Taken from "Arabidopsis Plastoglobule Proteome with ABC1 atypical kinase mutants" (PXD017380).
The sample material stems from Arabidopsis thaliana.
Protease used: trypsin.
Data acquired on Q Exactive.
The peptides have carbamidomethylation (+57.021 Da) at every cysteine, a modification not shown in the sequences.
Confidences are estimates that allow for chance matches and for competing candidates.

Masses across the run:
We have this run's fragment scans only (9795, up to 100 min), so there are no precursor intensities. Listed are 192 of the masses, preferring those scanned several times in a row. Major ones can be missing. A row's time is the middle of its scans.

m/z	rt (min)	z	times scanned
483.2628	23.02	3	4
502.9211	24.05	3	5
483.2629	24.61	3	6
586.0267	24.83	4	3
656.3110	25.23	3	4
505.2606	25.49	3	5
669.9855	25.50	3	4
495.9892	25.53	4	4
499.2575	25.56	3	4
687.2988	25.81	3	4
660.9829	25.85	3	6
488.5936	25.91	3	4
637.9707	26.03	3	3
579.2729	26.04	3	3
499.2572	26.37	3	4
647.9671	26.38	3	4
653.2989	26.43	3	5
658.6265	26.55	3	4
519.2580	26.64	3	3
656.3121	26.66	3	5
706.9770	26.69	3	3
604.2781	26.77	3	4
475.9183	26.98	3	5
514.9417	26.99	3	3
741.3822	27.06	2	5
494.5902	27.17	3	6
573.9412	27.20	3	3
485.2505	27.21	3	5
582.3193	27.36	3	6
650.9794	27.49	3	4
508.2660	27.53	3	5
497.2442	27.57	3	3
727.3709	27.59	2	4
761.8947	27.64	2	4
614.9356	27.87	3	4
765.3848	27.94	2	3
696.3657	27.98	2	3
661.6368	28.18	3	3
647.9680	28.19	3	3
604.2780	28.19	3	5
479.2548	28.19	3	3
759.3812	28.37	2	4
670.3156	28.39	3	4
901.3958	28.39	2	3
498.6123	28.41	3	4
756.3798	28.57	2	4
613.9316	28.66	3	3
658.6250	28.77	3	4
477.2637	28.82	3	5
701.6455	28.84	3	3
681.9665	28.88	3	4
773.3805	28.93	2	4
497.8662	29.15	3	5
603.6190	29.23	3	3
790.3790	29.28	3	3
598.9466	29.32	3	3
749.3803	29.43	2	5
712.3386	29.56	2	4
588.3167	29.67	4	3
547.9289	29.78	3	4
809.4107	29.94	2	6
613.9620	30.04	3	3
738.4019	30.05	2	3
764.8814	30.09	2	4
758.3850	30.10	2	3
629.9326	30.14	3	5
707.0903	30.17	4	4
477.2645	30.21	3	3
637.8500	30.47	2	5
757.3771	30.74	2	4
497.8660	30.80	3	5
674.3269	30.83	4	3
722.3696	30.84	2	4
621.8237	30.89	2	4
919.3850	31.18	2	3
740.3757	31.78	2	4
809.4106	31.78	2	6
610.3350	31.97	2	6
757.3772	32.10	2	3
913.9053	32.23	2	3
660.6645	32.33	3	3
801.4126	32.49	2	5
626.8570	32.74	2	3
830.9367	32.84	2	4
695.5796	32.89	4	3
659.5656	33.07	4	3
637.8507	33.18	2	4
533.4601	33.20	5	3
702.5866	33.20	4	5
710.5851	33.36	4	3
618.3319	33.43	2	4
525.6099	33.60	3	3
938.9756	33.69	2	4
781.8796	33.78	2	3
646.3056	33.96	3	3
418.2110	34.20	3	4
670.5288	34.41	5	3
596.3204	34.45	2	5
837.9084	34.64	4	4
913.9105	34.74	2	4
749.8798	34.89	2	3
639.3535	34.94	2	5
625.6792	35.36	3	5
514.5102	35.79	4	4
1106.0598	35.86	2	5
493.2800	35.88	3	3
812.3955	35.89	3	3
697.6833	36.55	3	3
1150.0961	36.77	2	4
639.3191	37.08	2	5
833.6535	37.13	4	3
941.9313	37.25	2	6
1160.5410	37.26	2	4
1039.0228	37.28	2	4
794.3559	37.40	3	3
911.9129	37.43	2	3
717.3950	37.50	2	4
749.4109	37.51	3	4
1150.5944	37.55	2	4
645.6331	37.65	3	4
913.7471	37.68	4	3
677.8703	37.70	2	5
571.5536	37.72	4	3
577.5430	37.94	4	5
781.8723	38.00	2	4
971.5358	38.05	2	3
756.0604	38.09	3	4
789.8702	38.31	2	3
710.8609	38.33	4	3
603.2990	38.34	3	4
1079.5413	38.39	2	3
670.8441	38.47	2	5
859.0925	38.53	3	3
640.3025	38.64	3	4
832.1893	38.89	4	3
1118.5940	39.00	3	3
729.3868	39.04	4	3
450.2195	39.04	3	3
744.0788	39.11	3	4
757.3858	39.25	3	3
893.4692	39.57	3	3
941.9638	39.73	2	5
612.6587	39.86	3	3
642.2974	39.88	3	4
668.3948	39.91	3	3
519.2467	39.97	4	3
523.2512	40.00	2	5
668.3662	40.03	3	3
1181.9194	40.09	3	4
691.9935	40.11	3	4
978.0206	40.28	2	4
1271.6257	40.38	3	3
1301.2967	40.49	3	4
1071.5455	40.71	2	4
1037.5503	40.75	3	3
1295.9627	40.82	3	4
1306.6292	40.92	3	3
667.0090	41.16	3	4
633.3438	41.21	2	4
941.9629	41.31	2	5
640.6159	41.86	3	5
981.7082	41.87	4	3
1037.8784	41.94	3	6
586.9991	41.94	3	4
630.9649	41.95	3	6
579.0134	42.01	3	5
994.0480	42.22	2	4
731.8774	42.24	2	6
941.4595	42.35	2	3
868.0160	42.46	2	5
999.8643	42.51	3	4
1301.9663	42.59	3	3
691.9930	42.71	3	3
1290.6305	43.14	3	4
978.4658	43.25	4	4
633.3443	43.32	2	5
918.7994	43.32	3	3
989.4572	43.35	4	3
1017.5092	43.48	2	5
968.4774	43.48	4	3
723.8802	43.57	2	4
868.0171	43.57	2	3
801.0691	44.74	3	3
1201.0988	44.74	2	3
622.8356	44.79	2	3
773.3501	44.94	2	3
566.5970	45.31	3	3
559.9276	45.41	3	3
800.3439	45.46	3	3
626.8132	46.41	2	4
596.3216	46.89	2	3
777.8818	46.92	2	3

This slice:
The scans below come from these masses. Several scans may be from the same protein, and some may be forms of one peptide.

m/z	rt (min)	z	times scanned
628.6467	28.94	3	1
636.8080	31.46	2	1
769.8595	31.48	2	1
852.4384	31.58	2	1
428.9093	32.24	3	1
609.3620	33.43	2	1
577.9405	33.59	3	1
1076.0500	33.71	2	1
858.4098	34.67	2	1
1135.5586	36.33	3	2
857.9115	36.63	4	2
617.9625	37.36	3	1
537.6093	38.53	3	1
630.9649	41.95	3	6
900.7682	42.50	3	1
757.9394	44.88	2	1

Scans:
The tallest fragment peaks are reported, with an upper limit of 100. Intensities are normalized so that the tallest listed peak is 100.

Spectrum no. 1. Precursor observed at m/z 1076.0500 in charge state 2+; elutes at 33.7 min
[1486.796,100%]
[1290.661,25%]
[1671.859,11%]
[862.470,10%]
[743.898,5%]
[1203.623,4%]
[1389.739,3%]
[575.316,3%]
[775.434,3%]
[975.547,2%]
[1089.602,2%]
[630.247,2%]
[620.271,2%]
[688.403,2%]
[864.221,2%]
Annotation:
m/z 1486.796: y14
m/z 1290.661: y12
m/z 1671.859: y17
m/z 862.470: y8
m/z 743.898: y14(2+)
m/z 1203.623: y11
m/z 1389.739: y13
m/z 575.316: y5
m/z 775.434: y7
m/z 975.547: y9
m/z 1089.602: y10
m/z 688.403: y6
Top hit: YTTNGGAPVSNNISSLTIGER [fairly confident, 90%]
Source protein: Catalase-3 (CAT3, Q42547)

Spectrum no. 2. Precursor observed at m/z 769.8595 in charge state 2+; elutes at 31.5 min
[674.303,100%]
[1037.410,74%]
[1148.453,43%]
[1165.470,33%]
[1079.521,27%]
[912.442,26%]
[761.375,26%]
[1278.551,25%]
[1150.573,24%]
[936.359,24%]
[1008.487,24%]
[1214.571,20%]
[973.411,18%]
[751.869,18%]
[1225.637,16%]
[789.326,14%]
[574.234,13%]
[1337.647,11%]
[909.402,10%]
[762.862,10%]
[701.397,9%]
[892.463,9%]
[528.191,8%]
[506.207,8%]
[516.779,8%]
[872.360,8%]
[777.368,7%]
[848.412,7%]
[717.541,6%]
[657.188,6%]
Annotation:
m/z 674.303: y6
m/z 1037.410: y9
m/z 1148.453: y10-NH3
m/z 1165.470: y10
m/z 1278.551: y11
m/z 936.359: y8
m/z 973.411: y9-CH4SO
m/z 789.326: y7
m/z 574.234: y10-H2O(2+)
m/z 528.191: int. PADED
m/z 506.207: y4
m/z 872.360: y8-CH4SO
Top hit: LFIQTM[Oxidation]DPADEDK [confident, 99%]
Source protein: Catalase-3 (CAT3, Q42547)

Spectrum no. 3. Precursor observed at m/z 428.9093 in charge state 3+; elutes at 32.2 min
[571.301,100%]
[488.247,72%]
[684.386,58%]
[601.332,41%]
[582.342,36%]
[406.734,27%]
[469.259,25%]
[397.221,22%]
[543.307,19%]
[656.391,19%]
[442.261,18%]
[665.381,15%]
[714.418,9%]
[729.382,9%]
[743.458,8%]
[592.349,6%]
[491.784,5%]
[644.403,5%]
Annotation:
m/z 571.301: b4
m/z 488.247: y4
m/z 684.386: b5
m/z 601.332: y5
m/z 543.307: a4
m/z 656.391: a5
m/z 442.261: b3
m/z 714.418: y6
Top hit: RWVEILSEPR [fairly confident, 90%]
Source protein: Catalase-3 (CAT3, Q42547)

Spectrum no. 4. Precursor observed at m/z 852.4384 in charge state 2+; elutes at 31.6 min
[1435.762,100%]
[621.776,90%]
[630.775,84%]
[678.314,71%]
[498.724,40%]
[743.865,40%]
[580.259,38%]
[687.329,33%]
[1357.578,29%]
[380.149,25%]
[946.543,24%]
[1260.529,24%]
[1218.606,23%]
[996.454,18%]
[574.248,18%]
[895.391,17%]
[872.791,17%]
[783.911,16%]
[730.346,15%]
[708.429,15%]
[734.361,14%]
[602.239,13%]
Annotation:
m/z 1435.762: y13
m/z 621.776: b11-H2O(2+)
m/z 630.775: b11(2+)
m/z 678.314: b12-H2O(2+)
m/z 498.724: b9(2+)
m/z 743.865: b13(2+)
m/z 580.259: b10(2+)
m/z 687.329: b12(2+)
m/z 946.543: y8
m/z 1260.529: b11
m/z 996.454: b9
m/z 574.248: a5
m/z 895.391: b8
m/z 783.911: y14(2+)
m/z 708.429: y6
m/z 602.239: b5
Top hit: HMEGFGVHTYTLIAK [confident, 99%]
Source protein: Catalase-3 (CAT3, Q42547)

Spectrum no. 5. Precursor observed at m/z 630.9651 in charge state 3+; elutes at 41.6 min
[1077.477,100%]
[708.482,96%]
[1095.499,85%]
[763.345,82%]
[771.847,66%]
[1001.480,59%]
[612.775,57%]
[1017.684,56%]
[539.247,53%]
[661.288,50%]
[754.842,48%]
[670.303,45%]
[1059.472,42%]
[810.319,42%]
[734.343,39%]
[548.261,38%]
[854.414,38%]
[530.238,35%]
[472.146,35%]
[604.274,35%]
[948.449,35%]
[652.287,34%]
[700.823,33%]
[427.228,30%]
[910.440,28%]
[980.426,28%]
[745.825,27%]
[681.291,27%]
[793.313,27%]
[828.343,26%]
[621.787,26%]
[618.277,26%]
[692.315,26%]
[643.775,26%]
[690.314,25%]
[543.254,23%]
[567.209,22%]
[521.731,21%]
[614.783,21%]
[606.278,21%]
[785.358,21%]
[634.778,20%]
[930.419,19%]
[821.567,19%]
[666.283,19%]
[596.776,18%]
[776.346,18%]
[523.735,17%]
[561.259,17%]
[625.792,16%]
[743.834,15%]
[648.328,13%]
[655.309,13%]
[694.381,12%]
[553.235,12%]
Annotation: none
Top hit: unknown

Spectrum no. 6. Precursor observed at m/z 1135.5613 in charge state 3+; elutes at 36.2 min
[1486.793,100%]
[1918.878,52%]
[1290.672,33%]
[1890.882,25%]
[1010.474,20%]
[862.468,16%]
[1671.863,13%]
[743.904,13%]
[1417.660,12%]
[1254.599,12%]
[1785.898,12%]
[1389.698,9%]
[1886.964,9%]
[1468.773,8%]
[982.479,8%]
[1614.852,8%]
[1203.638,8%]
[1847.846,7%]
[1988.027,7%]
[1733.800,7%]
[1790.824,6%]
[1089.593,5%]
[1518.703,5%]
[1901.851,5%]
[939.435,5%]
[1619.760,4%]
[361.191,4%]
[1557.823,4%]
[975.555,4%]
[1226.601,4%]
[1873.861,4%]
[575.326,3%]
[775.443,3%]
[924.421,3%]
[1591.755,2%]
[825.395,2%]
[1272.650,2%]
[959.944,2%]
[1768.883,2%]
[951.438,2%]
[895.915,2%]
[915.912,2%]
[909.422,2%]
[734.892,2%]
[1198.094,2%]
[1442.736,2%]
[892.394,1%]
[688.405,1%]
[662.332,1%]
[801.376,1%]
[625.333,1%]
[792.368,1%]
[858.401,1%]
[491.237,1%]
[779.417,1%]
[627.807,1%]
Relative to scan 1, this peptide measures about 1253.58 Da heavier. The peaks in common include that scan's y8, y9, y10, y11, y12, y14, y14(2+) and y17.
Annotation:
m/z 1486.793: y14
m/z 1918.878: b18
m/z 1290.672: y12
m/z 1890.882: a18
m/z 1010.474: b9
m/z 862.468: y8
m/z 1671.863: y17
m/z 743.904: y14(2+)
m/z 1417.660: b12
m/z 1254.599: b11
m/z 1785.898: y18
m/z 1886.964: y19
m/z 1468.773: y14-H2O
m/z 982.479: a9
m/z 1614.852: y16
m/z 1203.638: y11
m/z 1847.846: b17
m/z 1988.027: y20
m/z 1733.800: b15
m/z 1790.824: b16
m/z 1089.593: y10
m/z 1518.703: b13
m/z 1901.851: b18-NH3
m/z 939.435: b8
m/z 1619.760: b14
m/z 1557.823: y15
m/z 975.555: y9
m/z 1226.601: a11
m/z 575.326: y5
m/z 775.443: y7
m/z 924.421: b17(2+)
m/z 1591.755: a14
m/z 825.395: b7
m/z 1272.650: y12-H2O
m/z 959.944: b18(2+)
m/z 1768.883: y18-NH3
m/z 951.438: b18-NH3(2+)
m/z 895.915: b16(2+)
m/z 915.912: b17-NH3(2+)
m/z 734.892: y14-H2O(2+)
m/z 1198.094: y23(2+)
m/z 688.405: y6
m/z 662.332: b6
m/z 801.376: b14-H2O(2+)
m/z 625.333: int. PVSNNI
m/z 858.401: b15-H2O(2+)
m/z 779.417: y15(2+)
m/z 627.807: b11(2+)
Top hit: YRPSSAYNAPFYTTNGGAPVSNNISSLTIGER [confident, 99%]
Source protein: Catalase-3 (CAT3, Q42547)

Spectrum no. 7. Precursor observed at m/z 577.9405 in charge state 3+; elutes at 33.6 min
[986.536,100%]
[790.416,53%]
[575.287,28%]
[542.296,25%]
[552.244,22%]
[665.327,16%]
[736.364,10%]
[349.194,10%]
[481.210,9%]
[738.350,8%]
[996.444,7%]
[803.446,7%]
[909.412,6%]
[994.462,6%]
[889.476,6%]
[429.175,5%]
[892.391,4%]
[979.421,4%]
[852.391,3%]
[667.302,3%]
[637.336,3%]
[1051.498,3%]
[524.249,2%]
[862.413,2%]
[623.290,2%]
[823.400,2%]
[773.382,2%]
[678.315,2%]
Annotation:
m/z 575.287: y4
m/z 552.244: b5
m/z 665.327: b6
m/z 736.364: b7
m/z 349.194: y2
m/z 481.210: b4
m/z 738.350: y5
m/z 996.444: y8
m/z 909.412: y7
m/z 994.462: b10
m/z 892.391: y7-NH3
m/z 979.421: y8-NH3
m/z 852.391: y6
m/z 637.336: a6
m/z 524.249: a5
m/z 862.413: b9-H2O
m/z 823.400: b8
Top hit: DLHDAIASGNYPEW[Oxidation]K [leaning, 70%]; or another sequence or form [doubtful, 30%]
Source protein: Catalase-3 (CAT3, Q42547), if the peptide is right

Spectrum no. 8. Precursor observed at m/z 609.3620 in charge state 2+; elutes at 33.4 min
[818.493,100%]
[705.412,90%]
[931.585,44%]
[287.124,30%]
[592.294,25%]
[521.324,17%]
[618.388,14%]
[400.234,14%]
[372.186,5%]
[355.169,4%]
Annotation:
m/z 818.493: y8
m/z 705.412: y7
m/z 931.585: y9
m/z 521.324: y10-H2O(2+)
m/z 618.388: y6
Top hit: GTQLLSTTLGVK [fairly confident, 90%]
Source protein: [Fructose-bisphosphate aldolase]-lysine N-methyltransferase, chloroplastic (LSMT-L, Q9XI84)

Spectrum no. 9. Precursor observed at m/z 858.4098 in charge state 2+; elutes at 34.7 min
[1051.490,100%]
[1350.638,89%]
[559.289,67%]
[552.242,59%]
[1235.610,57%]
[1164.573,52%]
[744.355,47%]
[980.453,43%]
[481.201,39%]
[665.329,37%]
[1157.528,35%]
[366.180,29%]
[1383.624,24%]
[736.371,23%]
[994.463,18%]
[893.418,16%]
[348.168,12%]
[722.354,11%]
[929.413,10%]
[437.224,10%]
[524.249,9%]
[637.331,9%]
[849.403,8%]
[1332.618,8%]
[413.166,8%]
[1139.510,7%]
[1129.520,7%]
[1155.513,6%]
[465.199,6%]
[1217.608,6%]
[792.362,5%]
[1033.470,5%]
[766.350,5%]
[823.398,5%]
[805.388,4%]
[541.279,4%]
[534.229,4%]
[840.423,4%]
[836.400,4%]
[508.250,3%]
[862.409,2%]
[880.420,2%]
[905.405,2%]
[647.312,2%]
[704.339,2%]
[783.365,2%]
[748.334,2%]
Annotation:
m/z 1051.490: y9
m/z 1350.638: y12
m/z 559.289: y4
m/z 552.242: b5
m/z 1235.610: y11
m/z 1164.573: y10
m/z 744.355: y13(2+)
m/z 980.453: y8
m/z 665.329: b6
m/z 1157.528: b11
m/z 366.180: b3
m/z 1383.624: b13
m/z 736.371: b7
m/z 994.463: b10
m/z 893.418: y7
m/z 348.168: b3-H2O
m/z 722.354: y5
m/z 524.249: a5
m/z 637.331: a6
m/z 849.403: precursor-H2O(2+)
m/z 1332.618: y12-H2O
m/z 1139.510: b11-H2O
m/z 1217.608: y11-H2O
m/z 1033.470: y9-H2O
m/z 823.398: b8
m/z 805.388: b8-H2O
m/z 541.279: y4-H2O
m/z 534.229: b5-H2O
m/z 836.400: y6
m/z 862.409: b9-H2O
m/z 880.420: b9
m/z 647.312: b6-H2O
m/z 704.339: y5-H2O
Top hit: DLHDAIASGNYPEWK [confident, 99%]
Source protein: Catalase-3 (CAT3, Q42547)

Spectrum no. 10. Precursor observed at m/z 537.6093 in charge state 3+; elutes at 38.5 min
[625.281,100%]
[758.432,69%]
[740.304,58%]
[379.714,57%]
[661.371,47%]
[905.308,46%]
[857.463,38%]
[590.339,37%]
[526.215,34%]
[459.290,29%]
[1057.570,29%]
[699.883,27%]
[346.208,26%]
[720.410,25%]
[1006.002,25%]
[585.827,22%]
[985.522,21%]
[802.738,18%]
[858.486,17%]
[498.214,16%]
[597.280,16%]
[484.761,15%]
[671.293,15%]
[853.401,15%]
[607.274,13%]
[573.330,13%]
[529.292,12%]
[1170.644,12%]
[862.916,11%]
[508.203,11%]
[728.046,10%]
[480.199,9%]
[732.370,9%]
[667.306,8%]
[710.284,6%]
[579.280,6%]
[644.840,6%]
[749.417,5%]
Annotation: none
Top hit: unidentified

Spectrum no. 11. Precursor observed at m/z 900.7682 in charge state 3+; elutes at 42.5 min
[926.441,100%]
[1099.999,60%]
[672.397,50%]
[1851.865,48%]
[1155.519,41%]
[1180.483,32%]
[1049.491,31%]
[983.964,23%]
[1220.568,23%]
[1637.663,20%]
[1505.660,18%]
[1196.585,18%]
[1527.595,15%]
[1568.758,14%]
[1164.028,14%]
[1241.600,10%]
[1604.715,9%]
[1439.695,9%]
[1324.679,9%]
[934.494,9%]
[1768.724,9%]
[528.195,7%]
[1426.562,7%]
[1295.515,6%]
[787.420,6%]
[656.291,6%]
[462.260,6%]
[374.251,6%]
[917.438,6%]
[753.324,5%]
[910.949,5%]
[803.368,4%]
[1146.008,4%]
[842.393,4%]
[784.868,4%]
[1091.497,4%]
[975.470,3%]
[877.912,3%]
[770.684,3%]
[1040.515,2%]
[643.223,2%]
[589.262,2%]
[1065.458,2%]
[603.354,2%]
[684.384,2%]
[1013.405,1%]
Annotation:
m/z 926.441: y16(2+)
m/z 1099.999: y19(2+)
m/z 672.397: y6
m/z 1851.865: y16
m/z 1155.519: y20-NH3(2+)
m/z 983.964: y17(2+)
m/z 1220.568: y21(2+)
m/z 1196.585: y10
m/z 1568.758: y13
m/z 1164.028: y20(2+)
m/z 1439.695: y12
m/z 1324.679: y11
m/z 934.494: y8
m/z 528.195: int. PADED
m/z 787.420: y7
m/z 656.291: int. PADEDK
m/z 462.260: y4
m/z 374.251: b3
m/z 917.438: y16-H2O(2+)
m/z 842.393: y14(2+)
m/z 784.868: y13(2+)
m/z 1091.497: y19-NH3(2+)
m/z 877.912: y15(2+)
m/z 603.354: b5
Top hit: LFIQTMDPADEDKFDFDPLDVTK [confident, 99%]
Source protein: Catalase-3 (CAT3, Q42547)

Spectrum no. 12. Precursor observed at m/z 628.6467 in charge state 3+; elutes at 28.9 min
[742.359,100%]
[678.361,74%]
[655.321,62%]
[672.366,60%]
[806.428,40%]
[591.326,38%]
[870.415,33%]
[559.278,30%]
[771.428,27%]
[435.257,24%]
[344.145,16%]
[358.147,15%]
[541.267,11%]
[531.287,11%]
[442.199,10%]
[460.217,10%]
Annotation:
m/z 742.359: y6
m/z 678.361: y6-CH4SO
m/z 655.321: y5
m/z 672.366: b6
m/z 591.326: y5-CH4SO
m/z 870.415: y7
m/z 559.278: b5
m/z 771.428: b7
m/z 344.145: int. DEV
m/z 541.267: b5-H2O
m/z 442.199: b4-H2O
Top hit: SKDEVIVNEQSGYLM[Oxidation]R [fairly confident, 90%]
Source protein: Glutathione synthetase, chloroplastic (GSH2, P46416)

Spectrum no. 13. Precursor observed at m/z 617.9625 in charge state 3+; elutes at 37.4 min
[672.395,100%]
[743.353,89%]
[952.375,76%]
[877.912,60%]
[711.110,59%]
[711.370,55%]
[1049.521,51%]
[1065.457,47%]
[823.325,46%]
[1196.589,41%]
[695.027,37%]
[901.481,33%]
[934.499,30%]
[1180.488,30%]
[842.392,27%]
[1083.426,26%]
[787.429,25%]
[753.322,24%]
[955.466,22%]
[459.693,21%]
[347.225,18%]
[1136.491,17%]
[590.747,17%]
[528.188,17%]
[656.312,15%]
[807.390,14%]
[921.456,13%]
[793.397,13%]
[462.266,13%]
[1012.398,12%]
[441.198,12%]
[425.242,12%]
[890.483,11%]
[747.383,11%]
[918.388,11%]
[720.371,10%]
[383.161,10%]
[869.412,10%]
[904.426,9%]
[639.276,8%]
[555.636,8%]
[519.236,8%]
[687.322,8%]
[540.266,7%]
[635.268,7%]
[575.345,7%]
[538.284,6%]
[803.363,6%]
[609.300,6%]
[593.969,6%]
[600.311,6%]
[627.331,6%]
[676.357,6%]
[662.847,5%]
Compared with scan 11, the neutral mass is about 848.42 Da lighter. Shared peaks include that scan's y6, y7, y8, y10, y14(2+) and y15(2+).
Annotation:
m/z 672.395: y6
m/z 877.912: y15(2+)
m/z 1049.521: y9
m/z 1065.457: b9
m/z 1196.589: y10
m/z 934.499: y8
m/z 1180.488: b10
m/z 842.392: y14(2+)
m/z 787.429: y7
m/z 753.322: b13(2+)
m/z 459.693: b8(2+)
m/z 347.225: y3
m/z 590.747: b10(2+)
m/z 528.188: b5
m/z 441.198: int. DPLD
m/z 425.242: int. PLDV
m/z 918.388: b8
m/z 869.412: y15-NH3(2+)
m/z 639.276: b11(2+)
m/z 575.345: y5
m/z 803.363: b7
m/z 662.847: y11(2+)
Top hit: PADEDKFDFDPLDVTK [confident, 99%]
Source protein: Catalase-3 (CAT3, Q42547) (or a close relative)

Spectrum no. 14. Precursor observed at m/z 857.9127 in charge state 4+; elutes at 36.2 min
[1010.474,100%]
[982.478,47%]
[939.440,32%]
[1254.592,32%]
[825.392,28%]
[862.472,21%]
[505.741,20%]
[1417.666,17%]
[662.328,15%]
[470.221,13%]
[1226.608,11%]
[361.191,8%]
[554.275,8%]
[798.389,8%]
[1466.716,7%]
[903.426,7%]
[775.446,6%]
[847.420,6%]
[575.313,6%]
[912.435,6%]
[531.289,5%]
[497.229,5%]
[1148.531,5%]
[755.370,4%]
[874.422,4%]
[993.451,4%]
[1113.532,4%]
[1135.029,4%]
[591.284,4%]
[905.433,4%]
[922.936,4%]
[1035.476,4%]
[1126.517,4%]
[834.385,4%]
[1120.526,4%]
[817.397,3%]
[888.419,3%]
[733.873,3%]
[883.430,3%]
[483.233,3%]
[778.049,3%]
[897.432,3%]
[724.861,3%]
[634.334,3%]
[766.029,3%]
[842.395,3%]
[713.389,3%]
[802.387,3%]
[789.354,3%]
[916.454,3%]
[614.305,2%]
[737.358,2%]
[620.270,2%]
Annotation: none
Top hit: unknown

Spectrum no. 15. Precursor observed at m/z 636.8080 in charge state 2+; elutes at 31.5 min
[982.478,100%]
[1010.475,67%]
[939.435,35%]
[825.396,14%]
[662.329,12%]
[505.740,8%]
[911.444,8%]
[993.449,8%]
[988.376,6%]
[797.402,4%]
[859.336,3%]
Compared with scan 6, this peptide measures about 2132.06 Da lighter. Shared peaks include that scan's b6, b7, b8 and b9.
Annotation:
m/z 982.478: a9
m/z 1010.475: b9
m/z 939.435: b8
m/z 825.396: b7
m/z 662.329: b6
m/z 505.740: b9(2+)
m/z 911.444: a8
m/z 993.449: b9-NH3
m/z 797.402: a7
Top hit: YRPSSAYNAPF [fairly confident, 90%]
Source protein: Catalase-3 (CAT3, Q42547)

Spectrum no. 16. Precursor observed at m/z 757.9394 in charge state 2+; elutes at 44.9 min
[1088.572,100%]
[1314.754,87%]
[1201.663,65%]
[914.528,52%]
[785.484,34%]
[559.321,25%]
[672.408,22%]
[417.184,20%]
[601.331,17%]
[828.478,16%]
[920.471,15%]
Annotation:
m/z 1314.754: y12
m/z 1201.663: y11
m/z 559.321: y5
m/z 672.408: y6
m/z 601.331: y11(2+)
Top hit: SLIMLPSTIGNLQK [fairly confident, 90%]
Source protein: ADP-ribosyl cyclase/cyclic ADP-ribose hydrolase (C24_LOCUS18288, A0A5S9XTF4)

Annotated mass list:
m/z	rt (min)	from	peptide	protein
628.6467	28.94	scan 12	SKDEVIVNEQSGYLM[Oxidation]R	GSH2
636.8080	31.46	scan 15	YRPSSAYNAPF	CAT3
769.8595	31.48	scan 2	LFIQTM[Oxidation]DPADEDK	CAT3
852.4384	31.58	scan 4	HMEGFGVHTYTLIAK	CAT3
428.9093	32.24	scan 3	RWVEILSEPR	CAT3
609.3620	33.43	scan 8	GTQLLSTTLGVK	LSMT-L
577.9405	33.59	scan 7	DLHDAIASGNYPEW[Oxidation]K (uncertain)	CAT3, if the peptide is right
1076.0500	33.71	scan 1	YTTNGGAPVSNNISSLTIGER	CAT3
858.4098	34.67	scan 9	DLHDAIASGNYPEWK	CAT3
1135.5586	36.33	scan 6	YRPSSAYNAPFYTTNGGAPVSNNISSLTIGER	CAT3
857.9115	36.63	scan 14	unknown	-
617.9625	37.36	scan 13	PADEDKFDFDPLDVTK	CAT3 (or a close relative)
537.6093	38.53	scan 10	unknown	-
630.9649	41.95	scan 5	unknown	-
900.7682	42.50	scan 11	LFIQTMDPADEDKFDFDPLDVTK	CAT3
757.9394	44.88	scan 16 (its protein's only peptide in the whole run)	SLIMLPSTIGNLQK	ADP-ribosyl cyclase/cyclic ADP-ribose hydrolase (A0A5S9XTF4) (rests on one peptide)

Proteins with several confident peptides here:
- Scans 1, 2, 3, 4, 6, 9, 11, 13 and 15: 9 peptides of Catalase-3 (CAT3, Q42547). These scans cover residues 6-37, 201-215, 254-291 and 449-458 of its 492 residues. 1 of the peptides could also come from a close relative. Scan 7 may belong here too.